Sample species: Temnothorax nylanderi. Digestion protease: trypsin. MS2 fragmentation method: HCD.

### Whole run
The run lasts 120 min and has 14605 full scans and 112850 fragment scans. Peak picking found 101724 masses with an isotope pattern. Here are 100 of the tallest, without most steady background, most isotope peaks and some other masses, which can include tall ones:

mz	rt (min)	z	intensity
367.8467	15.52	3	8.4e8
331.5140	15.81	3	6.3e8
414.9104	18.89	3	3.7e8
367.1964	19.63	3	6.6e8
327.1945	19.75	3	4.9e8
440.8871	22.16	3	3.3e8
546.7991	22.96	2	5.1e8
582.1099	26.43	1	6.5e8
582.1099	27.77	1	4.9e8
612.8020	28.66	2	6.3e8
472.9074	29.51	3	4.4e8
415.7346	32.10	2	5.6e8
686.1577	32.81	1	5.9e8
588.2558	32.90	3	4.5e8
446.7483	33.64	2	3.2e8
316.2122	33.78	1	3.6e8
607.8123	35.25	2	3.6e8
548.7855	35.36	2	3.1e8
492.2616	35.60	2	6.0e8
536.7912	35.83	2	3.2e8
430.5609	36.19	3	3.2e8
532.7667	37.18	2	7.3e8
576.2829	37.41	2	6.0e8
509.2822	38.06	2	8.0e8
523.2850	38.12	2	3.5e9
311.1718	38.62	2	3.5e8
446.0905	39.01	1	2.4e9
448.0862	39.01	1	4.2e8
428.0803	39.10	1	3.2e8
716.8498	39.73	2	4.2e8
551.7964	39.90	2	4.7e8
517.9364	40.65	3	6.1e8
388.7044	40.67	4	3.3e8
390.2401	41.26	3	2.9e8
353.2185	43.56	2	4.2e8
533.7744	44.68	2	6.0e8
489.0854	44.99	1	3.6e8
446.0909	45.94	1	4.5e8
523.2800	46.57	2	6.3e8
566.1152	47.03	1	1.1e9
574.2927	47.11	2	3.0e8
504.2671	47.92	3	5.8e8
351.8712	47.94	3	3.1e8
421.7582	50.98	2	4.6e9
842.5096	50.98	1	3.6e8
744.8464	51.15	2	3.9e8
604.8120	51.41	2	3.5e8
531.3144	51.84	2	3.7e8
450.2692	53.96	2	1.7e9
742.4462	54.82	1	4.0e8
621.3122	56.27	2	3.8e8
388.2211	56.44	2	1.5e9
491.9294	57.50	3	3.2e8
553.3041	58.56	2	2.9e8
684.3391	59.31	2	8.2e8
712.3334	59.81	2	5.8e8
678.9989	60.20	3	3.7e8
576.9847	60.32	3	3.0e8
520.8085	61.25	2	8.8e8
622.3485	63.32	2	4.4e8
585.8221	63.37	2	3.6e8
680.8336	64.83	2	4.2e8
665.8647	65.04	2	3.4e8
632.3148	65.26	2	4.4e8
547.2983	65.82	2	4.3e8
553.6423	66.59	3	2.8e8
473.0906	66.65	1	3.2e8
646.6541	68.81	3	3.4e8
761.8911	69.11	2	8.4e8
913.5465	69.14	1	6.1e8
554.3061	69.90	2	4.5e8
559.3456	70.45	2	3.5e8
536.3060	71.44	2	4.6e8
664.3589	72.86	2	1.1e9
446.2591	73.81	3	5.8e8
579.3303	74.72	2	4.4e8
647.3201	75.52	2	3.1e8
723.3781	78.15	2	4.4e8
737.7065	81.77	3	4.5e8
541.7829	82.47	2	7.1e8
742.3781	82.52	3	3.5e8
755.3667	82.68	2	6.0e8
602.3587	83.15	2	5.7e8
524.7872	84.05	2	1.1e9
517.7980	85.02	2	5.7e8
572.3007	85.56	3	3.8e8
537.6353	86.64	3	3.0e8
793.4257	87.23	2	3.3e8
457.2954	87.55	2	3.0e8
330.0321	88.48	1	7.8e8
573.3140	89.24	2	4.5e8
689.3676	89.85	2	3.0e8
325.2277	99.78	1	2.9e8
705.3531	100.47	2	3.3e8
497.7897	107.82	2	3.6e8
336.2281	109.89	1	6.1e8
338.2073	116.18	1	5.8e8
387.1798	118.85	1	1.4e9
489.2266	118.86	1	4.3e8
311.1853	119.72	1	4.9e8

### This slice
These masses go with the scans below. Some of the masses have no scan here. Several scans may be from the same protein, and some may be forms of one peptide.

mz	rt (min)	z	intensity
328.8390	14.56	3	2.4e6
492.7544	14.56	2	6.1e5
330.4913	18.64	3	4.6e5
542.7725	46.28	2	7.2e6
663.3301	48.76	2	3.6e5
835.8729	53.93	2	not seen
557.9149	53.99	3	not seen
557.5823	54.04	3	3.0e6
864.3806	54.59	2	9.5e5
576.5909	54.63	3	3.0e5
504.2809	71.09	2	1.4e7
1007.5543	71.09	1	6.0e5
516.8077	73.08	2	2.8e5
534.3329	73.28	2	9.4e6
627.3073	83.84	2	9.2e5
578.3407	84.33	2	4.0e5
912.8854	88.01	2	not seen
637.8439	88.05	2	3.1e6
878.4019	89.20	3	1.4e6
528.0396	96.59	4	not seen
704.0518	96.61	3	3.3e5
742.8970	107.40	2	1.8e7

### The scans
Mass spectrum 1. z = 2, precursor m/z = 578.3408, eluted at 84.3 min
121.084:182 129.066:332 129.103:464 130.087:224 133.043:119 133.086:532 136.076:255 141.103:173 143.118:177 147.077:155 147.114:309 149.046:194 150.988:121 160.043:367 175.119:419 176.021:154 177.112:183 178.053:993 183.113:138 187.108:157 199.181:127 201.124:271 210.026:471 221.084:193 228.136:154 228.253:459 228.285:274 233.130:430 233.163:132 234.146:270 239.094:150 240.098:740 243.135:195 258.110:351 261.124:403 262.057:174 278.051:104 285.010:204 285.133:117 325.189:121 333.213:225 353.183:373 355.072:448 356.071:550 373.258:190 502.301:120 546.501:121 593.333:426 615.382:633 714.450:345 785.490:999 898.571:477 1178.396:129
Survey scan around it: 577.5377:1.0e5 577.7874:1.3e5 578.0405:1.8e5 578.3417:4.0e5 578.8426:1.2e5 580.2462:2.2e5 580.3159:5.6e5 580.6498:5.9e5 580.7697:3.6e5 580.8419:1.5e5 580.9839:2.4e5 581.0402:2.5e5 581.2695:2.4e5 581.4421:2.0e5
Best match: EQIAVLEVVR
P(correct): 99%
Source protein: Replication protein A 32 kDa subunit (LOC112464610, A0A6J1R3V0, Temnothorax curvispinosus)
Explained peaks:
121.084 182 n/a
129.066 332 n/a
129.103 464 n/a
130.087 224 n/a
133.043 119 n/a
133.086 532 n/a
136.076 255 n/a
141.103 173 n/a
143.118 177 n/a
147.077 155 n/a
147.114 309 n/a
149.046 194 n/a
150.988 121 n/a
160.043 367 n/a
175.119 419 y1
176.021 154 n/a
177.112 183 n/a
178.053 993 n/a
183.113 138 n/a
187.108 157 n/a
199.181 127 n/a
201.124 271 n/a
210.026 471 n/a
221.084 193 n/a
228.136 154 n/a
228.253 459 n/a
228.285 274 n/a
233.130 430 n/a
233.163 132 n/a
234.146 270 n/a
239.094 150 n/a
240.098 740 b2-H2O
243.135 195 n/a
258.110 351 b2
261.124 403 n/a
262.057 174 n/a
278.051 104 n/a
285.010 204 n/a
285.133 117 n/a
325.189 121 n/a
333.213 225 n/a
353.183 373 b3-H2O
355.072 448 n/a
356.071 550 n/a
373.258 190 y3
502.301 120 y4
546.501 121 n/a
593.333 426 n/a
615.382 633 y5
714.450 345 y6
785.490 999 y7
898.571 477 y8
1178.396 129 n/a

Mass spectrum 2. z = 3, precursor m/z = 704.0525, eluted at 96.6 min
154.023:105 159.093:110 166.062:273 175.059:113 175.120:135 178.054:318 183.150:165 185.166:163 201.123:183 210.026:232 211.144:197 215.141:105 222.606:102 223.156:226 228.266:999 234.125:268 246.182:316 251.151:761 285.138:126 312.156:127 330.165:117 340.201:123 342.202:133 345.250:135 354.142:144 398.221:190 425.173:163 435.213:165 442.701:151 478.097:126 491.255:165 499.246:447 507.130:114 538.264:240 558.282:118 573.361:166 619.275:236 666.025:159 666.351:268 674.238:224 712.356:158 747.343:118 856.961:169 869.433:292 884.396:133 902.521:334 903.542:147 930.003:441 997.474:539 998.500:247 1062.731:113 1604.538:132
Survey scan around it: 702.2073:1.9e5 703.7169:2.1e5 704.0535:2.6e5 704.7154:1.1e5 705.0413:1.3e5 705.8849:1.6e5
Best match: LHFAREDQPIDTLLDVVK at M+1
P(correct): 99%
Source protein: Malic enzyme (LOC112458783, A0A6J1QC67, Temnothorax curvispinosus)
Explained peaks:
154.023 105 n/a
159.093 110 n/a
166.062 273 n/a
175.059 113 n/a
175.120 135 n/a
178.054 318 n/a
183.150 165 n/a
185.166 163 n/a
201.123 183 n/a
210.026 232 n/a
211.144 197 n/a
215.141 105 n/a
222.606 102 n/a
223.156 226 a2
228.266 999 n/a
234.125 268 n/a
246.182 316 y2
251.151 761 b2
285.138 126 n/a
312.156 127 int(IDT-H2O)
330.165 117 int(IDT)
340.201 123 n/a
342.202 133 int(LLD)
345.250 135 y3
354.142 144 n/a
398.221 190 b3
425.173 163 n/a
435.213 165 b7^2
442.701 151 n/a
478.097 126 n/a
491.255 165 n/a
499.246 447 b8^2
507.130 114 n/a
538.264 240 n/a
558.282 118 n/a
573.361 166 y5
619.275 236 n/a
666.025 159 y17^3
666.351 268 n/a
674.238 224 n/a
712.356 158 b12^2
747.343 118 n/a
856.961 169 n/a
869.433 292 b7
884.396 133 n/a
902.521 334 y8
903.542 147 n/a
930.003 441 y16^2
997.474 539 b8
998.500 247 n/a
1062.731 113 n/a
1604.538 132 n/a

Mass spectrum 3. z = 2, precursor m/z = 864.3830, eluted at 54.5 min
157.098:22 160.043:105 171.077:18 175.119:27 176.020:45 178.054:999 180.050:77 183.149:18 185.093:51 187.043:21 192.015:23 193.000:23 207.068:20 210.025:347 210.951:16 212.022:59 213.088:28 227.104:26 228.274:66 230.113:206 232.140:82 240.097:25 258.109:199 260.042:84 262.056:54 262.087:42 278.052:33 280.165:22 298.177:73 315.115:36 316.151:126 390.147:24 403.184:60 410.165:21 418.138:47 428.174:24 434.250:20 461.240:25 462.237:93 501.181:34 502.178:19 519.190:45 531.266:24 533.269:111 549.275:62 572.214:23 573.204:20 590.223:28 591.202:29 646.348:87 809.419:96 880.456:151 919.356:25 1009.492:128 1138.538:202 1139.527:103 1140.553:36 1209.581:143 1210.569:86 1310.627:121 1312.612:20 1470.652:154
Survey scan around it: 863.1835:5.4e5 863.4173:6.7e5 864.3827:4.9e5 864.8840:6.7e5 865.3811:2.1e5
Best match: (+57.02)-AEC(+57.02)TAEEAYIATEGR
P(correct): 50%
Other contenders: AE(+57.02)C(+57.02)TAEEAYIATEGR (20%)
Source protein: Malic enzyme (LOC112458783, A0A6J1QC67, Temnothorax curvispinosus), if the peptide is right
Explained peaks, assuming the first:
157.098 22 n/a
160.043 105 n/a
171.077 18 n/a
175.119 27 y1
176.020 45 n/a
178.054 999 n/a
180.050 77 n/a
183.149 18 n/a
185.093 51 n/a
187.043 21 n/a
192.015 23 n/a
193.000 23 n/a
207.068 20 n/a
210.025 347 n/a
210.951 16 n/a
212.022 59 n/a
213.088 28 n/a
227.104 26 n/a
228.274 66 n/a
230.113 206 a2
232.140 82 y2
240.097 25 b2-H2O
258.109 199 b2
260.042 84 n/a
262.056 54 n/a
262.087 42 int(C(+57.02)T)
278.052 33 n/a
280.165 22 n/a
298.177 73 n/a
315.115 36 n/a
316.151 126 n/a
390.147 24 a3
403.184 60 n/a
410.165 21 n/a
418.138 47 b3
428.174 24 n/a
434.250 20 n/a
461.240 25 n/a
462.237 93 y4
501.181 34 b4-H2O
502.178 19 n/a
519.190 45 b4
531.266 24 n/a
533.269 111 y5
549.275 62 n/a
572.214 23 b5-H2O
573.204 20 n/a
590.223 28 b5
591.202 29 n/a
646.348 87 y6
809.419 96 y7
880.456 151 y8
919.356 25 b8
1009.492 128 y9
1138.538 202 y10
1139.527 103 n/a
1140.553 36 n/a
1209.581 143 y11
1210.569 86 n/a
1310.627 121 y12
1312.612 20 n/a
1470.652 154 y13

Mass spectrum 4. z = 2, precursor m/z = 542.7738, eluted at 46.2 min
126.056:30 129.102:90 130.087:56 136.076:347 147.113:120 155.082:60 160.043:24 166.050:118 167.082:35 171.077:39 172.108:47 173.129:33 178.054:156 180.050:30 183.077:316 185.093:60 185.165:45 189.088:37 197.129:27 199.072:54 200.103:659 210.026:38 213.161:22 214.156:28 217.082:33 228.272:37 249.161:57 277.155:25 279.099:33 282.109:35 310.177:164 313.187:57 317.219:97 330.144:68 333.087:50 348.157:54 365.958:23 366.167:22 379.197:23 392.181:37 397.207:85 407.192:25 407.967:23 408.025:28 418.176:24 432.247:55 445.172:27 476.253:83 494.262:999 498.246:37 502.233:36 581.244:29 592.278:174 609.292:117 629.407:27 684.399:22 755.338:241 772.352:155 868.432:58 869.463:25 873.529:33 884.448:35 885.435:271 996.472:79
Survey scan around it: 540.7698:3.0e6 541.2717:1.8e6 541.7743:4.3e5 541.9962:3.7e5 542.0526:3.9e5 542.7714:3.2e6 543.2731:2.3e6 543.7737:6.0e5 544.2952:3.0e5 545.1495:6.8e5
Best match: AQLYDPSYK
P(correct): 90%
Source protein: Malic enzyme (LOC112458783, A0A6J1QC67, Temnothorax curvispinosus)
Explained peaks:
126.056 30 n/a
129.102 90 y1-H2O
130.087 56 y1-NH3
136.076 347 immonium Y
147.113 120 y1
155.082 60 n/a
160.043 24 n/a
166.050 118 n/a
167.082 35 int(PS-H2O)
171.077 39 n/a
172.108 47 a2
173.129 33 n/a
178.054 156 n/a
180.050 30 n/a
183.077 316 b2-NH3
185.093 60 int(PS)
185.165 45 n/a
189.088 37 n/a
197.129 27 n/a
199.072 54 n/a
200.103 659 b2
210.026 38 n/a
213.161 22 n/a
214.156 28 n/a
217.082 33 n/a
228.272 37 n/a
249.161 57 int(LY-CO)
277.155 25 int(LY)
279.099 33 int(YD)
282.109 35 n/a
310.177 164 y2
313.187 57 b3
317.219 97 n/a
330.144 68 int(PSY-H2O)
333.087 50 n/a
348.157 54 int(PSY)
365.958 23 n/a
366.167 22 n/a
379.197 23 y3-H2O
392.181 37 int(LYD)
397.207 85 y3
407.192 25 n/a
407.967 23 n/a
408.025 28 n/a
418.176 24 n/a
432.247 55 n/a
445.172 27 n/a
476.253 83 b4
494.262 999 y4
498.246 37 y8-H2O^2
502.233 36 n/a
581.244 29 n/a
592.278 174 n/a
609.292 117 y5
629.407 27 n/a
684.399 22 n/a
755.338 241 n/a
772.352 155 y6
868.432 58 n/a
869.463 25 n/a
873.529 33 n/a
884.448 35 n/a
885.435 271 y7
996.472 79 y8-NH3

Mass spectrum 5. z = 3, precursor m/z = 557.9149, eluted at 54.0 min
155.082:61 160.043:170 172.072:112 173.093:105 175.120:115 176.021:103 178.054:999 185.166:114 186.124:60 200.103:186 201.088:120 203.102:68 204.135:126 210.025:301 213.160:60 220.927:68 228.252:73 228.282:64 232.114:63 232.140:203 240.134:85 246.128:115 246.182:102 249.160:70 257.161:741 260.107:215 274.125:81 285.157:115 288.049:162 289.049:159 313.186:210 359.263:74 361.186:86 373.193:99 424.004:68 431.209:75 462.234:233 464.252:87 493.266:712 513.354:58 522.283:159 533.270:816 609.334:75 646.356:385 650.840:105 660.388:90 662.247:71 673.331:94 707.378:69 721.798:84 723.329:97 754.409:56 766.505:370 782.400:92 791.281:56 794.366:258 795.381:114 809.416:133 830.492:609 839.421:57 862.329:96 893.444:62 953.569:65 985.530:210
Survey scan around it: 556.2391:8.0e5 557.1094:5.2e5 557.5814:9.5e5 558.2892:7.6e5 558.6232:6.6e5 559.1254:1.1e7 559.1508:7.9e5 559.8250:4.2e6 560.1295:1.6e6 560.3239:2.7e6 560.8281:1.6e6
Best match: AEC(+57.02)TAEEAYIATEGR at M+1
P(correct): 99%
Source protein: Malic enzyme (LOC112458783, A0A6J1QC67, Temnothorax curvispinosus)
Explained peaks:
155.082 61 n/a
160.043 170 n/a
172.072 112 n/a
173.093 105 a2
175.120 115 y1
176.021 103 n/a
178.054 999 n/a
185.166 114 n/a
186.124 60 n/a
200.103 186 n/a
201.088 120 b2
203.102 68 n/a
204.135 126 n/a
210.025 301 n/a
213.160 60 n/a
220.927 68 n/a
228.252 73 n/a
228.282 64 n/a
232.114 63 n/a
232.140 203 y2
240.134 85 n/a
246.128 115 n/a
246.182 102 n/a
249.160 70 n/a
257.161 741 n/a
260.107 215 n/a
274.125 81 n/a
285.157 115 n/a
288.049 162 n/a
289.049 159 n/a
313.186 210 n/a
359.263 74 n/a
361.186 86 y3
373.193 99 n/a
424.004 68 n/a
431.209 75 n/a
462.234 233 y4
464.252 87 n/a
493.266 712 n/a
513.354 58 n/a
522.283 159 n/a
533.270 816 y5
609.334 75 n/a
646.356 385 y6
650.840 105 n/a
660.388 90 n/a
662.247 71 b6
673.331 94 n/a
707.378 69 n/a
721.798 84 n/a
723.329 97 n/a
754.409 56 n/a
766.505 370 n/a
782.400 92 n/a
791.281 56 b7
794.366 258 n/a
795.381 114 n/a
809.416 133 y7
830.492 609 n/a
839.421 57 n/a
862.329 96 b8
893.444 62 n/a
953.569 65 n/a
985.530 210 n/a

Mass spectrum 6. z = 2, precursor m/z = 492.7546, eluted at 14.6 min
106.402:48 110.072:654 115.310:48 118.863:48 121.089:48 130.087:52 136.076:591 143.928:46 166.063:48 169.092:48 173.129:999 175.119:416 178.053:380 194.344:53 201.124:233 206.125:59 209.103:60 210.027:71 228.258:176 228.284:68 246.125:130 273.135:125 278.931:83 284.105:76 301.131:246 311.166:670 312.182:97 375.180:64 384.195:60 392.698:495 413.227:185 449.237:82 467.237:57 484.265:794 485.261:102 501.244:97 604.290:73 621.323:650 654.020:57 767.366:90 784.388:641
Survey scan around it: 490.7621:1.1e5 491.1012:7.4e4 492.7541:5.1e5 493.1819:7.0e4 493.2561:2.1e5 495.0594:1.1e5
Best match: SIYHATHR
P(correct): 99%
Source protein: Proteasome subunit beta (LOC112465208, A0A6J1R679, Temnothorax curvispinosus)
Explained peaks:
106.402 48 n/a
110.072 654 immonium H
115.310 48 n/a
118.863 48 n/a
121.089 48 n/a
130.087 52 n/a
136.076 591 immonium Y
143.928 46 n/a
166.063 48 n/a
169.092 48 n/a
173.129 999 a2
175.119 416 y1
178.053 380 n/a
194.344 53 n/a
201.124 233 b2
206.125 59 n/a
209.103 60 int(HA)
210.027 71 n/a
228.258 176 n/a
228.284 68 n/a
246.125 130 n/a
273.135 125 int(YH-CO)
278.931 83 n/a
284.105 76 n/a
301.131 246 int(YH)
311.166 670 y5^2
312.182 97 y2
375.180 64 n/a
384.195 60 n/a
392.698 495 y6^2
413.227 185 y3
449.237 82 y7^2
467.237 57 y4-NH3
484.265 794 y4
485.261 102 n/a
501.244 97 b4
604.290 73 n/a
621.323 650 y5
654.020 57 n/a
767.366 90 y6-NH3
784.388 641 y6

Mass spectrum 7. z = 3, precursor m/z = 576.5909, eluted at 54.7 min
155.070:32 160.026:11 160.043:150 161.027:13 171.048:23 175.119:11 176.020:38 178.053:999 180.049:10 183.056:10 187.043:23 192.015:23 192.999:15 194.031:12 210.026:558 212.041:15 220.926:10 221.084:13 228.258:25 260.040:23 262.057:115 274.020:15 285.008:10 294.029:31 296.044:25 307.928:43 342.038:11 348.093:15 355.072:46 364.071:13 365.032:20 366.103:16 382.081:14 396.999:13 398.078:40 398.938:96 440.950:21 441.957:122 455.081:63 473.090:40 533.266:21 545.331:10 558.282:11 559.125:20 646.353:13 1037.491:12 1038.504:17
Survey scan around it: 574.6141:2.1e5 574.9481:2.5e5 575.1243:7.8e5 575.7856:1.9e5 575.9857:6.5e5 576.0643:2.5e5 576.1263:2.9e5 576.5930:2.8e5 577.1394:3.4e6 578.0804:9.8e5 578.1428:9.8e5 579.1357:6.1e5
Best match: (+57.02)-AEC(+57.02)TAEEAYIATEGR
P(correct): 25%
Source protein: Malic enzyme (LOC112458783, A0A6J1QC67, Temnothorax curvispinosus), if the peptide is right
Explained peaks:
155.070 32 n/a
160.026 11 n/a
160.043 150 n/a
161.027 13 n/a
171.048 23 n/a
175.119 11 y1
176.020 38 n/a
178.053 999 n/a
180.049 10 n/a
183.056 10 n/a
187.043 23 n/a
192.015 23 n/a
192.999 15 n/a
194.031 12 n/a
210.026 558 n/a
212.041 15 n/a
220.926 10 n/a
221.084 13 n/a
228.258 25 n/a
260.040 23 n/a
262.057 115 n/a
274.020 15 n/a
285.008 10 n/a
294.029 31 n/a
296.044 25 n/a
307.928 43 n/a
342.038 11 n/a
348.093 15 n/a
355.072 46 n/a
364.071 13 n/a
365.032 20 n/a
366.103 16 n/a
382.081 14 n/a
396.999 13 n/a
398.078 40 n/a
398.938 96 n/a
440.950 21 n/a
441.957 122 n/a
455.081 63 n/a
473.090 40 n/a
533.266 21 y5
545.331 10 n/a
558.282 11 n/a
559.125 20 n/a
646.353 13 y6
1037.491 12 n/a
1038.504 17 n/a

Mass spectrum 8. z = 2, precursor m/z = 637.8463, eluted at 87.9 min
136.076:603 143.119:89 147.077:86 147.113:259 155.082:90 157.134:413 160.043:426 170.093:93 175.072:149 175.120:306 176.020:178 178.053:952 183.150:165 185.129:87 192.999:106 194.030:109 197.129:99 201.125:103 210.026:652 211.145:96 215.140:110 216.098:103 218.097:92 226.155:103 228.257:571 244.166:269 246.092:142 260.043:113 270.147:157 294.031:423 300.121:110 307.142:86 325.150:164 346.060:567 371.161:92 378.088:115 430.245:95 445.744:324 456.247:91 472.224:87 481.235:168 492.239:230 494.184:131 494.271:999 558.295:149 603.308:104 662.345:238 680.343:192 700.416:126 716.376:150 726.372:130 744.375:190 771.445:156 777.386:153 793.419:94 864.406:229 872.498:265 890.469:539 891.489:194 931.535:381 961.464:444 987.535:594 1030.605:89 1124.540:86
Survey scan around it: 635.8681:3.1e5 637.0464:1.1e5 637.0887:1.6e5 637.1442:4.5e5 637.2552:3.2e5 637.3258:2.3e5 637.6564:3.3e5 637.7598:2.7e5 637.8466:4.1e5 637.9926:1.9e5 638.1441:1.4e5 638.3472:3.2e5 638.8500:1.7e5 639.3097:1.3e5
Best match: SSIPPIYSWPK
P(correct): 99%
Source protein: Malic enzyme (LOC112458783, A0A6J1QC67, Temnothorax curvispinosus)
Explained peaks:
136.076 603 immonium Y
143.119 89 n/a
147.077 86 a2
147.113 259 y1
155.082 90 n/a
157.134 413 n/a
160.043 426 n/a
170.093 93 n/a
175.072 149 b2
175.120 306 n/a
176.020 178 n/a
178.053 952 n/a
183.150 165 n/a
185.129 87 n/a
192.999 106 n/a
194.030 109 n/a
197.129 99 n/a
201.125 103 n/a
210.026 652 n/a
211.145 96 n/a
215.140 110 n/a
216.098 103 n/a
218.097 92 n/a
226.155 103 y2-H2O
228.257 571 n/a
244.166 269 y2
246.092 142 n/a
260.043 113 n/a
270.147 157 b3-H2O
294.031 423 n/a
300.121 110 n/a
307.142 86 n/a
325.150 164 n/a
346.060 567 n/a
371.161 92 n/a
378.088 115 n/a
430.245 95 y3
445.744 324 y7^2
456.247 91 n/a
472.224 87 n/a
481.235 168 n/a
492.239 230 n/a
494.184 131 n/a
494.271 999 y8^2
558.295 149 int(PPIYS)
603.308 104 n/a
662.345 238 n/a
680.343 192 y5
700.416 126 n/a
716.376 150 n/a
726.372 130 n/a
744.375 190 int(PPIYSW)
771.445 156 n/a
777.386 153 n/a
793.419 94 n/a
864.406 229 n/a
872.498 265 n/a
890.469 539 n/a
891.489 194 n/a
931.535 381 n/a
961.464 444 n/a
987.535 594 y8
1030.605 89 n/a
1124.540 86 n/a

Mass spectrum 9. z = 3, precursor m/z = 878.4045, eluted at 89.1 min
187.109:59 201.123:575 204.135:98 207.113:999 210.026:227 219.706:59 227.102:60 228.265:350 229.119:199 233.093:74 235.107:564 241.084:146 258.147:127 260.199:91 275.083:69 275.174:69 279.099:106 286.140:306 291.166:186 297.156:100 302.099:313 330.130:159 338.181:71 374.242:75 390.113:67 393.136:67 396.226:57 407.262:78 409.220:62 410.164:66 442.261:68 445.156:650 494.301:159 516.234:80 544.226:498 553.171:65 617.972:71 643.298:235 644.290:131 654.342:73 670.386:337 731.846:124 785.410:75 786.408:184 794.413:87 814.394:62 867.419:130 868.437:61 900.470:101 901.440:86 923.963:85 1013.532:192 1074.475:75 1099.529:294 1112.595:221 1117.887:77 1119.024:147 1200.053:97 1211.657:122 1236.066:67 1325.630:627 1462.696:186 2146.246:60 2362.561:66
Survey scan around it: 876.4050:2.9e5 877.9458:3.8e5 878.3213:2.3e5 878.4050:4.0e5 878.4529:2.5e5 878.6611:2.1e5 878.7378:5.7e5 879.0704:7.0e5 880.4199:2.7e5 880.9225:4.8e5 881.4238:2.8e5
Best match: YAYDNC(+57.02)LATVHPEPTDYESFIK
P(correct): 99%
Source protein: Malic enzyme (LOC112458783, A0A6J1QC67, Temnothorax curvispinosus)
Explained peaks:
187.109 59 n/a
201.123 575 n/a
204.135 98 y3^2
207.113 999 a2
210.026 227 n/a
219.706 59 n/a
227.102 60 n/a
228.265 350 n/a
229.119 199 n/a
233.093 74 n/a
235.107 564 b2
241.084 146 n/a
258.147 127 n/a
260.199 91 y2
275.083 69 n/a
275.174 69 n/a
279.099 106 n/a
286.140 306 n/a
291.166 186 n/a
297.156 100 n/a
302.099 313 n/a
330.130 159 n/a
338.181 71 int(TVH)
374.242 75 n/a
390.113 67 n/a
393.136 67 n/a
396.226 57 n/a
407.262 78 y3
409.220 62 int(ATVH)
410.164 66 n/a
442.261 68 n/a
445.156 650 n/a
494.301 159 y4
516.234 80 n/a
544.226 498 n/a
553.171 65 int(YDNC(+57.02))
617.972 71 n/a
643.298 235 n/a
644.290 131 n/a
654.342 73 n/a
670.386 337 n/a
731.846 124 y12^2
785.410 75 n/a
786.408 184 y6
794.413 87 n/a
814.394 62 n/a
867.419 130 y15^2
868.437 61 n/a
900.470 101 n/a
901.440 86 y7
923.963 85 y16^2
1013.532 192 n/a
1074.475 75 n/a
1099.529 294 y9
1112.595 221 n/a
1117.887 77 n/a
1119.024 147 n/a
1200.053 97 y20^2
1211.657 122 n/a
1236.066 67 n/a
1325.630 627 y11
1462.696 186 y12
2146.246 60 n/a
2362.561 66 n/a

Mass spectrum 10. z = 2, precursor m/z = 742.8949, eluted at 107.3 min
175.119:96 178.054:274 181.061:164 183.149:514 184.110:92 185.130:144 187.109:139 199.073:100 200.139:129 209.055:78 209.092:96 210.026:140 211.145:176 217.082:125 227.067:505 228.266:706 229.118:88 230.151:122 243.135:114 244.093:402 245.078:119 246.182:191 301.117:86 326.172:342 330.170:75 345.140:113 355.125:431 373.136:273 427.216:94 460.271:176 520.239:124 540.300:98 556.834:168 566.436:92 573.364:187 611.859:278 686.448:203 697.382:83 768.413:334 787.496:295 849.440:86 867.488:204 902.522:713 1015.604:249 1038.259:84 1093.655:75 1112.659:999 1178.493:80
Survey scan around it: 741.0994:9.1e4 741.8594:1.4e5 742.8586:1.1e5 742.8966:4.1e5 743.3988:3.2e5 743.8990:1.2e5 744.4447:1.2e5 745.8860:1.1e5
Best match: EDQPIDTLLDVVK
P(correct): 99%
Source protein: Malic enzyme (LOC112458783, A0A6J1QC67, Temnothorax curvispinosus)
Explained peaks:
175.119 96 n/a
178.054 274 n/a
181.061 164 n/a
183.149 514 int(PI-CO)
184.110 92 n/a
185.130 144 n/a
187.109 139 n/a
199.073 100 n/a
200.139 129 n/a
209.055 78 n/a
209.092 96 n/a
210.026 140 n/a
211.145 176 int(PI)
217.082 125 a2
227.067 505 b2-H2O
228.266 706 n/a
229.118 88 int(ID)
230.151 122 n/a
243.135 114 n/a
244.093 402 int(DQ)
245.078 119 b2
246.182 191 y2
301.117 86 n/a
326.172 342 int(PID)
330.170 75 int(IDT)
345.140 113 a3
355.125 431 b3-H2O
373.136 273 b3
427.216 94 n/a
460.271 176 n/a
520.239 124 n/a
540.300 98 n/a
556.834 168 y10^2
566.436 92 n/a
573.364 187 y5
611.859 278 y11-H2O^2
686.448 203 y6
697.382 83 n/a
768.413 334 n/a
787.496 295 y7
849.440 86 n/a
867.488 204 n/a
902.522 713 y8
1015.604 249 y9
1038.259 84 n/a
1093.655 75 n/a
1112.659 999 y10
1178.493 80 n/a

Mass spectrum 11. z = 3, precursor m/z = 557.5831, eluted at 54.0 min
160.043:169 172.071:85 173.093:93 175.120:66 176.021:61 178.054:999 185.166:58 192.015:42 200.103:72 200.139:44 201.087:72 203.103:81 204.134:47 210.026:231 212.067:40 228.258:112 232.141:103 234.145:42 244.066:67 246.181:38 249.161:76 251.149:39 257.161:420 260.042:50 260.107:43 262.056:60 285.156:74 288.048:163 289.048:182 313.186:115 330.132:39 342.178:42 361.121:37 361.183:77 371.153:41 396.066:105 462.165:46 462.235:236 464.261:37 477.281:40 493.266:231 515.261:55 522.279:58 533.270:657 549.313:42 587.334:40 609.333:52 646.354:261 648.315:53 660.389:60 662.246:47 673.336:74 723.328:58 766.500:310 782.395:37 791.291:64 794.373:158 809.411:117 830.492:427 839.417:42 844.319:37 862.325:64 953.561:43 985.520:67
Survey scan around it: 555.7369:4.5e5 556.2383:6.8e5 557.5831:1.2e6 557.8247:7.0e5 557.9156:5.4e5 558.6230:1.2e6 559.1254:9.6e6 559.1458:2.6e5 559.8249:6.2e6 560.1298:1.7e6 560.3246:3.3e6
Best match: AEC(+57.02)TAEEAYIATEGR
P(correct): 99%
Source protein: Malic enzyme (LOC112458783, A0A6J1QC67, Temnothorax curvispinosus)
Explained peaks:
160.043 169 n/a
172.071 85 n/a
173.093 93 a2
175.120 66 y1
176.021 61 n/a
178.054 999 n/a
185.166 58 n/a
192.015 42 n/a
200.103 72 n/a
200.139 44 n/a
201.087 72 b2
203.103 81 n/a
204.134 47 n/a
210.026 231 n/a
212.067 40 n/a
228.258 112 n/a
232.141 103 y2
234.145 42 n/a
244.066 67 n/a
246.181 38 n/a
249.161 76 n/a
251.149 39 n/a
257.161 420 n/a
260.042 50 n/a
260.107 43 n/a
262.056 60 n/a
285.156 74 n/a
288.048 163 n/a
289.048 182 n/a
313.186 115 n/a
330.132 39 int(AEE)
342.178 42 n/a
361.121 37 b3
361.183 77 y3
371.153 41 n/a
396.066 105 n/a
462.165 46 b4
462.235 236 y4
464.261 37 n/a
477.281 40 n/a
493.266 231 n/a
515.261 55 y5-H2O
522.279 58 n/a
533.270 657 y5
549.313 42 n/a
587.334 40 n/a
609.333 52 n/a
646.354 261 y6
648.315 53 n/a
660.389 60 n/a
662.246 47 b6
673.336 74 n/a
723.328 58 n/a
766.500 310 n/a
782.395 37 n/a
791.291 64 b7
794.373 158 n/a
809.411 117 y7
830.492 427 n/a
839.417 42 n/a
844.319 37 b8-H2O
862.325 64 b8
953.561 43 n/a
985.520 67 n/a

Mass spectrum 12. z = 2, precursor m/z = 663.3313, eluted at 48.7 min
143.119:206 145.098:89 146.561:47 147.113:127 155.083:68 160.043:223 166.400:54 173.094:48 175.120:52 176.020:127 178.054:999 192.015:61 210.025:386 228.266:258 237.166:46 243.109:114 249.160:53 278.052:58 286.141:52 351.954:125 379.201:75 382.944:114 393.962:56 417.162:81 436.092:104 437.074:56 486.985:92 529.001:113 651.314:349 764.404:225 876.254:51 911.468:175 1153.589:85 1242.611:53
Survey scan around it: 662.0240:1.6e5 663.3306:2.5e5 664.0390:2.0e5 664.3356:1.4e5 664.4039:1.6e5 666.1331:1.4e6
Best match: ATGGQFIGSQTMK
P(correct): 95%
Source protein: Proteasome subunit beta (LOC112465208, A0A6J1R679, Temnothorax curvispinosus)
Explained peaks:
143.119 206 n/a
145.098 89 a2
146.561 47 n/a
147.113 127 y1
155.083 68 b2-H2O
160.043 223 n/a
166.400 54 n/a
173.094 48 b2
175.120 52 n/a
176.020 127 n/a
178.054 999 n/a
192.015 61 n/a
210.025 386 n/a
228.266 258 n/a
237.166 46 n/a
243.109 114 int(GGQ)
249.160 53 n/a
278.052 58 n/a
286.141 52 n/a
351.954 125 n/a
379.201 75 y3
382.944 114 n/a
393.962 56 n/a
417.162 81 n/a
436.092 104 n/a
437.074 56 n/a
486.985 92 n/a
529.001 113 n/a
651.314 349 y6
764.404 225 y7
876.254 51 n/a
911.468 175 y8
1153.589 85 y11
1242.611 53 n/a

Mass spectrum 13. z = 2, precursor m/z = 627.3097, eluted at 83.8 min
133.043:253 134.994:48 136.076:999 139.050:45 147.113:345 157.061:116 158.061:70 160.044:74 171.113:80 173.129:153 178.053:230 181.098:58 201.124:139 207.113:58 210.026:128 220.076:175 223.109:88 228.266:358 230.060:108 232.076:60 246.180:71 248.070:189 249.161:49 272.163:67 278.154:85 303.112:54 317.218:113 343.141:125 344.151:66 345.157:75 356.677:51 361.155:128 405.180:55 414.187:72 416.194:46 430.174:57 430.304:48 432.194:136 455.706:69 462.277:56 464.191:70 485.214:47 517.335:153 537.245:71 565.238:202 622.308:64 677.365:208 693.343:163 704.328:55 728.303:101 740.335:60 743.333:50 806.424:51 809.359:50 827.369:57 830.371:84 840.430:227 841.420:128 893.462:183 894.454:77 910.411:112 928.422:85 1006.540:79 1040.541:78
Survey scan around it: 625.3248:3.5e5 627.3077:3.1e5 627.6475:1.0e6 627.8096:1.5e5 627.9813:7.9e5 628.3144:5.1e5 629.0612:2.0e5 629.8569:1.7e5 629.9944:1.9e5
Best match: C(+57.02)SLSIAC(+57.02)AIMK
P(correct): 99%
Source protein: Malic enzyme (LOC112458783, A0A6J1QC67, Temnothorax curvispinosus)
Explained peaks:
133.043 253 a1
134.994 48 n/a
136.076 999 n/a
139.050 45 n/a
147.113 345 y1
157.061 116 n/a
158.061 70 n/a
160.044 74 n/a
171.113 80 n/a
173.129 153 n/a
178.053 230 n/a
181.098 58 n/a
201.124 139 n/a
207.113 58 n/a
210.026 128 n/a
220.076 175 a2
223.109 88 n/a
228.266 358 n/a
230.060 108 b2-H2O
232.076 60 n/a
246.180 71 n/a
248.070 189 b2
249.161 49 n/a
272.163 67 int(SIA)
278.154 85 y2
303.112 54 int(AC(+57.02)A)
317.218 113 n/a
343.141 125 b3-H2O
344.151 66 n/a
345.157 75 n/a
356.677 51 n/a
361.155 128 b3
405.180 55 n/a
414.187 72 n/a
416.194 46 int(IAC(+57.02)A)
430.174 57 b4-H2O
430.304 48 n/a
432.194 136 int(SIAC(+57.02))
455.706 69 n/a
462.277 56 y4
464.191 70 n/a
485.214 47 n/a
517.335 153 n/a
537.245 71 n/a
565.238 202 n/a
622.308 64 y5
677.365 208 n/a
693.343 163 y6
704.328 55 n/a
728.303 101 n/a
740.335 60 n/a
743.333 50 n/a
806.424 51 y7
809.359 50 n/a
827.369 57 n/a
830.371 84 n/a
840.430 227 n/a
841.420 128 n/a
893.462 183 y8
894.454 77 n/a
910.411 112 n/a
928.422 85 n/a
1006.540 79 y9
1040.541 78 n/a

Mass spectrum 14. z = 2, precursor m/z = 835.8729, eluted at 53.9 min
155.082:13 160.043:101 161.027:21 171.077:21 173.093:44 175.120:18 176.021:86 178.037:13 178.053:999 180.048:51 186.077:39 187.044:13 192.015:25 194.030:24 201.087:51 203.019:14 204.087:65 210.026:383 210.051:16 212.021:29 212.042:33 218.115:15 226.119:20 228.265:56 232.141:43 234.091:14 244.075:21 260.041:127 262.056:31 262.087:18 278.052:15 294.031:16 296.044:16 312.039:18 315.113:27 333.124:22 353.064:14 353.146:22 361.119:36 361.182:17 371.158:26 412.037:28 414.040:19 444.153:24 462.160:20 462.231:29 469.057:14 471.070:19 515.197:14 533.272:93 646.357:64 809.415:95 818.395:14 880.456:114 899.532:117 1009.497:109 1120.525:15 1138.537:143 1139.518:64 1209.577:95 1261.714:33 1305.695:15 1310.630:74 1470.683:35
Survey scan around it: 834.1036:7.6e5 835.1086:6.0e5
Same neutral mass as scan 11, in a different charge state and at about the same time. Shared peaks include scan 11's b4, y1, y2, y3, y4, y5, y6 and y7.
Best match: AEC(+57.02)TAEEAYIATEGR
P(correct): 99%
Source protein: Malic enzyme (LOC112458783, A0A6J1QC67, Temnothorax curvispinosus)
Explained peaks:
155.082 13 n/a
160.043 101 n/a
161.027 21 n/a
171.077 21 n/a
173.093 44 a2
175.120 18 y1
176.021 86 n/a
178.037 13 n/a
178.053 999 n/a
180.048 51 n/a
186.077 39 n/a
187.044 13 n/a
192.015 25 n/a
194.030 24 n/a
201.087 51 b2
203.019 14 n/a
204.087 65 n/a
210.026 383 n/a
210.051 16 n/a
212.021 29 n/a
212.042 33 n/a
218.115 15 n/a
226.119 20 n/a
228.265 56 n/a
232.141 43 y2
234.091 14 n/a
244.075 21 n/a
260.041 127 n/a
262.056 31 n/a
262.087 18 n/a
278.052 15 n/a
294.031 16 n/a
296.044 16 n/a
312.039 18 n/a
315.113 27 n/a
333.124 22 a3
353.064 14 n/a
353.146 22 n/a
361.119 36 b3
361.182 17 y3
371.158 26 n/a
412.037 28 n/a
414.040 19 n/a
444.153 24 b4-H2O
462.160 20 b4
462.231 29 y4
469.057 14 n/a
471.070 19 n/a
515.197 14 b5-H2O
533.272 93 y5
646.357 64 y6
809.415 95 y7
818.395 14 n/a
880.456 114 y8
899.532 117 n/a
1009.497 109 y9
1120.525 15 y10-H2O
1138.537 143 y10
1139.518 64 n/a
1209.577 95 y11
1261.714 33 n/a
1305.695 15 n/a
1310.630 74 y12
1470.683 35 n/a

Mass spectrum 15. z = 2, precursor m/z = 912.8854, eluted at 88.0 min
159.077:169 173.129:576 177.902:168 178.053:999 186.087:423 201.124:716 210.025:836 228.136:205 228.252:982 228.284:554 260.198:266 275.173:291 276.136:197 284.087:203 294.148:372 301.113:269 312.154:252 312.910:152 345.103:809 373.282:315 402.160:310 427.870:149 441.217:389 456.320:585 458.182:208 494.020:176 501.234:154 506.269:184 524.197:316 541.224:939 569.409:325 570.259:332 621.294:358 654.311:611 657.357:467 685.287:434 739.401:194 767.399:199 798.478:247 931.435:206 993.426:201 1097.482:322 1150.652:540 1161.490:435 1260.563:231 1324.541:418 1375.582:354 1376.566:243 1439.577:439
Best match: VTGQDYDDFVDEFM(+15.99)K
P(correct): 99%
Source protein: Malic enzyme (LOC112458783, A0A6J1QC67, Temnothorax curvispinosus)
Explained peaks:
159.077 169 n/a
173.129 576 a2
177.902 168 n/a
178.053 999 n/a
186.087 423 n/a
201.124 716 b2
210.025 836 n/a
228.136 205 n/a
228.252 982 n/a
228.284 554 n/a
260.198 266 n/a
275.173 291 n/a
276.136 197 y2-H2O
284.087 203 n/a
294.148 372 y2
301.113 269 int(GQD)
312.154 252 n/a
312.910 152 n/a
345.103 809 n/a
373.282 315 n/a
402.160 310 int(TGQD)
427.870 149 n/a
441.217 389 y3
456.320 585 n/a
458.182 208 n/a
494.020 176 n/a
501.234 154 b5
506.269 184 n/a
524.197 316 n/a
541.224 939 n/a
569.409 325 n/a
570.259 332 y4
621.294 358 n/a
654.311 611 n/a
657.357 467 n/a
685.287 434 y5
739.401 194 n/a
767.399 199 n/a
798.478 247 n/a
931.435 206 n/a
993.426 201 n/a
1097.482 322 y9-CH4SO
1150.652 540 n/a
1161.490 435 y9
1260.563 231 n/a
1324.541 418 y10
1375.582 354 n/a
1376.566 243 n/a
1439.577 439 y11

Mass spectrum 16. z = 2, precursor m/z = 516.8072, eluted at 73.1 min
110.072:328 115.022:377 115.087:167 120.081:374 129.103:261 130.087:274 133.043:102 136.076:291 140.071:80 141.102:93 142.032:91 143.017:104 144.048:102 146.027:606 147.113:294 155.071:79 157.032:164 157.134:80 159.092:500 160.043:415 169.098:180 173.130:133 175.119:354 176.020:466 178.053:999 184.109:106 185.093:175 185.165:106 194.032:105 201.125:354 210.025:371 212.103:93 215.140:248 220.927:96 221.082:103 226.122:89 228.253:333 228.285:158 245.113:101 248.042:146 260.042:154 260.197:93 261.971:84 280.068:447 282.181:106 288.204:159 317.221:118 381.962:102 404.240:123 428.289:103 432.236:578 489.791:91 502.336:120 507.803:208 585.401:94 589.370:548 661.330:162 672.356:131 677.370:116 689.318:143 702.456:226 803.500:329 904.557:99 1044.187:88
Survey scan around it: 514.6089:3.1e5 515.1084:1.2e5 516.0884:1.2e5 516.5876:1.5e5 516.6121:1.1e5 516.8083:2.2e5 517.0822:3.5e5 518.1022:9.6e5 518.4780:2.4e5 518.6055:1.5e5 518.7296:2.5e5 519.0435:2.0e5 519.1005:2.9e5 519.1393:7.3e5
Best match: QTTLSTLLR
P(correct): 99%
Source protein: Uncharacterized protein LOC112463818 (LOC112463818, A0A6J1QUF6, Temnothorax curvispinosus)
Explained peaks:
110.072 328 n/a
115.022 377 n/a
115.087 167 n/a
120.081 374 n/a
129.103 261 n/a
130.087 274 n/a
133.043 102 n/a
136.076 291 n/a
140.071 80 n/a
141.102 93 n/a
142.032 91 n/a
143.017 104 n/a
144.048 102 n/a
146.027 606 n/a
147.113 294 n/a
155.071 79 n/a
157.032 164 n/a
157.134 80 n/a
159.092 500 n/a
160.043 415 n/a
169.098 180 n/a
173.130 133 n/a
175.119 354 y1
176.020 466 n/a
178.053 999 n/a
184.109 106 n/a
185.093 175 n/a
185.165 106 n/a
194.032 105 n/a
201.125 354 n/a
210.025 371 n/a
212.103 93 b2-H2O
215.140 248 n/a
220.927 96 n/a
221.082 103 n/a
226.122 89 n/a
228.253 333 n/a
228.285 158 n/a
245.113 101 n/a
248.042 146 n/a
260.042 154 n/a
260.197 93 n/a
261.971 84 n/a
280.068 447 n/a
282.181 106 n/a
288.204 159 y2
317.221 118 n/a
381.962 102 n/a
404.240 123 n/a
428.289 103 n/a
432.236 578 n/a
489.791 91 n/a
502.336 120 y4
507.803 208 prec-H2O^2
585.401 94 n/a
589.370 548 y5
661.330 162 n/a
672.356 131 n/a
677.370 116 n/a
689.318 143 n/a
702.456 226 y6
803.500 329 y7
904.557 99 y8
1044.187 88 n/a

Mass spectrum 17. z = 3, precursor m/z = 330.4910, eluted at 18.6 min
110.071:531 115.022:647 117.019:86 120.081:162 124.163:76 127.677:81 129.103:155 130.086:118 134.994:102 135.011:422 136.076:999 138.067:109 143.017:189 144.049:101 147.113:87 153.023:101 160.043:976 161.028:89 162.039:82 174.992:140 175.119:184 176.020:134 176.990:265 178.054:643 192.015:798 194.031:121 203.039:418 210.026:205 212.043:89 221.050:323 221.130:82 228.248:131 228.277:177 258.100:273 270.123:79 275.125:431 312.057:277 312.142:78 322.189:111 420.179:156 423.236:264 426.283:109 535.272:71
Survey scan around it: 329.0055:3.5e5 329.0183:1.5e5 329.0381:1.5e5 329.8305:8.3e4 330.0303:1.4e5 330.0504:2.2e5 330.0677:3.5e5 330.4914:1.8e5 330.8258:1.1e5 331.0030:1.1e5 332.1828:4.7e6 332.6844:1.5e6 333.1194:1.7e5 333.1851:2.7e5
Best match: HHYETFR
P(correct): 35%
Source protein: Uncharacterized protein LOC112463818 (LOC112463818, A0A6J1QUF6, Temnothorax curvispinosus), if the peptide is right
Explained peaks:
110.071 531 immonium H
115.022 647 n/a
117.019 86 n/a
120.081 162 immonium F
124.163 76 n/a
127.677 81 n/a
129.103 155 n/a
130.086 118 n/a
134.994 102 n/a
135.011 422 n/a
136.076 999 immonium Y
138.067 109 b2^2
143.017 189 n/a
144.049 101 n/a
147.113 87 n/a
153.023 101 n/a
160.043 976 n/a
161.028 89 n/a
162.039 82 n/a
174.992 140 n/a
175.119 184 y1
176.020 134 n/a
176.990 265 n/a
178.054 643 n/a
192.015 798 n/a
194.031 121 n/a
203.039 418 n/a
210.026 205 n/a
212.043 89 n/a
221.050 323 n/a
221.130 82 n/a
228.248 131 n/a
228.277 177 n/a
258.100 273 n/a
270.123 79 n/a
275.125 431 b2
312.057 277 n/a
312.142 78 n/a
322.189 111 y2
420.179 156 b3-H2O
423.236 264 y3
426.283 109 n/a
535.272 71 n/a

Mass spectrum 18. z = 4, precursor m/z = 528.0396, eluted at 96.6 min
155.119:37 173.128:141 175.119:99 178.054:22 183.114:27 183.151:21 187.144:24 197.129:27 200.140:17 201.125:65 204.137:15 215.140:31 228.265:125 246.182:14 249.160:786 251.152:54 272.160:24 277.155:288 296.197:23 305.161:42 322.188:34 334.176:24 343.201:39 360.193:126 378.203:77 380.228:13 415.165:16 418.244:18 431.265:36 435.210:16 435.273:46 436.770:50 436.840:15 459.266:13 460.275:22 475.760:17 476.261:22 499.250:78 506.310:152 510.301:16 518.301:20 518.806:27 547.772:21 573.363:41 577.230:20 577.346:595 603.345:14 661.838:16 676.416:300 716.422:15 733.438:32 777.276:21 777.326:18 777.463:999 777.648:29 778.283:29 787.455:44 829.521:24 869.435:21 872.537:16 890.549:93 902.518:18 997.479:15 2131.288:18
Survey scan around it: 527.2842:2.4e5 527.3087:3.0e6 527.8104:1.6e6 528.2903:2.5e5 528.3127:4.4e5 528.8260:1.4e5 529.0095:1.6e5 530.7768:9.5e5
Relative to scan 10, this peptide measures about 624.35 Da heavier. The peaks in common include that scan's y2, y5 and y8. Shifted by that mass: scan 10's b2 to 869.435 (b7 here), b3 to 997.479 (b8 here).
Best match: LHFAREDQPIDTLLDVVK
P(correct): 90%
Source protein: Malic enzyme (LOC112458783, A0A6J1QC67, Temnothorax curvispinosus)
Explained peaks:
155.119 37 n/a
173.128 141 y3^2
175.119 99 n/a
178.054 22 n/a
183.114 27 n/a
183.151 21 n/a
187.144 24 n/a
197.129 27 n/a
200.140 17 n/a
201.125 65 n/a
204.137 15 n/a
215.140 31 n/a
228.265 125 n/a
246.182 14 y2
249.160 786 n/a
251.152 54 b2
272.160 24 n/a
277.155 288 n/a
296.197 23 n/a
305.161 42 n/a
322.188 34 n/a
334.176 24 n/a
343.201 39 n/a
360.193 126 n/a
378.203 77 n/a
380.228 13 n/a
415.165 16 n/a
418.244 18 n/a
431.265 36 n/a
435.210 16 b7^2
435.273 46 n/a
436.770 50 n/a
436.840 15 n/a
459.266 13 n/a
460.275 22 y4
475.760 17 n/a
476.261 22 n/a
499.250 78 b8^2
506.310 152 n/a
510.301 16 n/a
518.301 20 n/a
518.806 27 n/a
547.772 21 b9^2
573.363 41 y5
577.230 20 n/a
577.346 595 n/a
603.345 14 n/a
661.838 16 b11^2
676.416 300 n/a
716.422 15 n/a
733.438 32 n/a
777.276 21 n/a
777.326 18 n/a
777.463 999 n/a
777.648 29 n/a
778.283 29 n/a
787.455 44 n/a
829.521 24 n/a
869.435 21 b7
872.537 16 n/a
890.549 93 n/a
902.518 18 y8
997.479 15 b8
2131.288 18 n/a
Probable co-eluting peptide: YLTVAAIFR/2 at m/z 527.31, with y1 175.119, b2 277.155, y2 322.188, b3 378.203, y3 435.273, y4 506.310, y5 577.346, y6 676.416, y7 777.463, y8 890.549

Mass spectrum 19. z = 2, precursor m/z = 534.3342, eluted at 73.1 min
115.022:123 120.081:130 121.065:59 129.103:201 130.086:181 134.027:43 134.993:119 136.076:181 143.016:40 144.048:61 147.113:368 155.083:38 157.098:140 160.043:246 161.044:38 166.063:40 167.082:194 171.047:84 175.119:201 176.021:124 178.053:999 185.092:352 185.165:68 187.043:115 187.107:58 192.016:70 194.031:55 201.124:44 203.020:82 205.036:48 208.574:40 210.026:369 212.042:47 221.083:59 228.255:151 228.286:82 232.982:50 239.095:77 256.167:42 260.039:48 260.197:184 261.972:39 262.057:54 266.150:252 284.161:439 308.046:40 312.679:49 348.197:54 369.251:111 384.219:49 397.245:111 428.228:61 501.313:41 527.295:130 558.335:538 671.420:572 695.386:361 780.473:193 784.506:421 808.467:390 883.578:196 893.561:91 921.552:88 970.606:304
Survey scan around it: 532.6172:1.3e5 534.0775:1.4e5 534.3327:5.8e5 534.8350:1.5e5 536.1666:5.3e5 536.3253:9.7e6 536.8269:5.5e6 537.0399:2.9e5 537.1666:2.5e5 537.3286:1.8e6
Best match: PSVIIGAAAIR
P(correct): 99%
Source protein: Malic enzyme (LOC112458783, A0A6J1QC67, Temnothorax curvispinosus)
Explained peaks:
115.022 123 n/a
120.081 130 n/a
121.065 59 n/a
129.103 201 n/a
130.086 181 n/a
134.027 43 n/a
134.993 119 n/a
136.076 181 n/a
143.016 40 n/a
144.048 61 n/a
147.113 368 n/a
155.083 38 n/a
157.098 140 a2
160.043 246 n/a
161.044 38 n/a
166.063 40 n/a
167.082 194 b2-H2O
171.047 84 n/a
175.119 201 y1
176.021 124 n/a
178.053 999 n/a
185.092 352 b2
185.165 68 n/a
187.043 115 n/a
187.107 58 n/a
192.016 70 n/a
194.031 55 n/a
201.124 44 n/a
203.020 82 n/a
205.036 48 n/a
208.574 40 n/a
210.026 369 n/a
212.042 47 n/a
221.083 59 n/a
228.255 151 n/a
228.286 82 n/a
232.982 50 n/a
239.095 77 n/a
256.167 42 a3
260.039 48 n/a
260.197 184 n/a
261.972 39 n/a
262.057 54 n/a
266.150 252 b3-H2O
284.161 439 b3
308.046 40 n/a
312.679 49 n/a
348.197 54 n/a
369.251 111 a4
384.219 49 n/a
397.245 111 b4
428.228 61 n/a
501.313 41 y5
527.295 130 n/a
558.335 538 y6
671.420 572 y7
695.386 361 n/a
780.473 193 n/a
784.506 421 y8
808.467 390 n/a
883.578 196 y9
893.561 91 n/a
921.552 88 n/a
970.606 304 y10

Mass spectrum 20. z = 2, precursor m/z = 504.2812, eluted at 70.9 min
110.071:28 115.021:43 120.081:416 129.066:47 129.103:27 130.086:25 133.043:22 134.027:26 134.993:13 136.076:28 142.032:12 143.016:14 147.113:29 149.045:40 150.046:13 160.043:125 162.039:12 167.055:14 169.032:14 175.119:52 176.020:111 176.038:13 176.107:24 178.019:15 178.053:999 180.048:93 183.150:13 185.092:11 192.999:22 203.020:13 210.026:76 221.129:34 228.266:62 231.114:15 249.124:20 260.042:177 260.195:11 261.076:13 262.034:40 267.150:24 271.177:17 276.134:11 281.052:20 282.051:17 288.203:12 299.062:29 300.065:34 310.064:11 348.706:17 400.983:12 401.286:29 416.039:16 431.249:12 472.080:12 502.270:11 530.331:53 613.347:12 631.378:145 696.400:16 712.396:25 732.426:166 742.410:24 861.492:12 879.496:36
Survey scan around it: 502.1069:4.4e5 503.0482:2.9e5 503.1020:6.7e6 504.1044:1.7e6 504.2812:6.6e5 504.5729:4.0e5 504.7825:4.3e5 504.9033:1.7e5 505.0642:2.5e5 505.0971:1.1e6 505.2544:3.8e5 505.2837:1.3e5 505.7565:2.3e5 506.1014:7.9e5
Best match: GAFTTEILR
P(correct): 99%
Source protein: Malic enzyme (LOC112458783, A0A6J1QC67, Temnothorax curvispinosus)
Explained peaks:
110.071 28 n/a
115.021 43 n/a
120.081 416 immonium F
129.066 47 b2
129.103 27 n/a
130.086 25 n/a
133.043 22 n/a
134.027 26 n/a
134.993 13 n/a
136.076 28 n/a
142.032 12 n/a
143.016 14 n/a
147.113 29 n/a
149.045 40 n/a
150.046 13 n/a
160.043 125 n/a
162.039 12 n/a
167.055 14 n/a
169.032 14 n/a
175.119 52 y1
176.020 111 n/a
176.038 13 n/a
176.107 24 n/a
178.019 15 n/a
178.053 999 n/a
180.048 93 n/a
183.150 13 n/a
185.092 11 n/a
192.999 22 n/a
203.020 13 n/a
210.026 76 n/a
221.129 34 n/a
228.266 62 n/a
231.114 15 n/a
249.124 20 n/a
260.042 177 n/a
260.195 11 n/a
261.076 13 n/a
262.034 40 n/a
267.150 24 n/a
271.177 17 y2-NH3
276.134 11 b3
281.052 20 n/a
282.051 17 n/a
288.203 12 y2
299.062 29 n/a
300.065 34 n/a
310.064 11 n/a
348.706 17 n/a
400.983 12 n/a
401.286 29 y3
416.039 16 n/a
431.249 12 y7-H2O^2
472.080 12 n/a
502.270 11 n/a
530.331 53 y4
613.347 12 n/a
631.378 145 y5
696.400 16 n/a
712.396 25 n/a
732.426 166 y6
742.410 24 n/a
861.492 12 y7-H2O
879.496 36 y7

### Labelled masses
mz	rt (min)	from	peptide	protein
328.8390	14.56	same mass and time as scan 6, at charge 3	SIYHATHR	Proteasome subunit beta (A0A6J1R679)
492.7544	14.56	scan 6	SIYHATHR	Proteasome subunit beta (A0A6J1R679)
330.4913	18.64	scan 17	HHYETFR (only a guess)	Uncharacterized protein LOC112463818 (A0A6J1QUF6), if the peptide is right
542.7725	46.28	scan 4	AQLYDPSYK	Malic enzyme (A0A6J1QC67)
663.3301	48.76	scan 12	ATGGQFIGSQTMK	Proteasome subunit beta (A0A6J1R679)
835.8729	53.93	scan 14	AEC(+57.02)TAEEAYIATEGR	Malic enzyme (A0A6J1QC67)
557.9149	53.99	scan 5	AEC(+57.02)TAEEAYIATEGR at M+1	Malic enzyme (A0A6J1QC67)
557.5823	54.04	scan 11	AEC(+57.02)TAEEAYIATEGR	Malic enzyme (A0A6J1QC67)
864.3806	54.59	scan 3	(+57.02)-AEC(+57.02)TAEEAYIATEGR (uncertain)	Malic enzyme (A0A6J1QC67), if the peptide is right
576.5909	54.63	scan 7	(+57.02)-AEC(+57.02)TAEEAYIATEGR (only a guess)	Malic enzyme (A0A6J1QC67), if the peptide is right
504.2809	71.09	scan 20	GAFTTEILR	Malic enzyme (A0A6J1QC67)
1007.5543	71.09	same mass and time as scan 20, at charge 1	GAFTTEILR	Malic enzyme (A0A6J1QC67)
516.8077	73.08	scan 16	QTTLSTLLR	Uncharacterized protein LOC112463818 (A0A6J1QUF6)
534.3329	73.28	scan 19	PSVIIGAAAIR	Malic enzyme (A0A6J1QC67)
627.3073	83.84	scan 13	C(+57.02)SLSIAC(+57.02)AIMK	Malic enzyme (A0A6J1QC67)
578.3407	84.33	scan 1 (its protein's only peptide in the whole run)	EQIAVLEVVR	Replication protein A 32 kDa subunit (A0A6J1R3V0) (rests on one peptide)
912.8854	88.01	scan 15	VTGQDYDDFVDEFM(+15.99)K	Malic enzyme (A0A6J1QC67)
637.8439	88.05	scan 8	SSIPPIYSWPK	Malic enzyme (A0A6J1QC67)
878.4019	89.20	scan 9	YAYDNC(+57.02)LATVHPEPTDYESFIK	Malic enzyme (A0A6J1QC67)
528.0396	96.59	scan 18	LHFAREDQPIDTLLDVVK	Malic enzyme (A0A6J1QC67)
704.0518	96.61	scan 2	LHFAREDQPIDTLLDVVK at M+1	Malic enzyme (A0A6J1QC67)
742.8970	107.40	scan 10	EDQPIDTLLDVVK	Malic enzyme (A0A6J1QC67)

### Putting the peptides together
- Scans 2, 4, 5, 8, 9, 10, 11, 13, 14, 15, 18, 19 and 20: 10 peptides of Malic enzyme (LOC112458783, A0A6J1QC67, Temnothorax curvispinosus). These scans cover residues 291-305, 429-446, 450-469, 490-504 and 585-637 of its 638 residues. Scans 3 and 7 may belong here too.
- Scans 6 and 12: 2 peptides of Proteasome subunit beta (LOC112465208, A0A6J1R679, Temnothorax curvispinosus). These scans cover residues 94-106 and 233-240 of its 286 residues.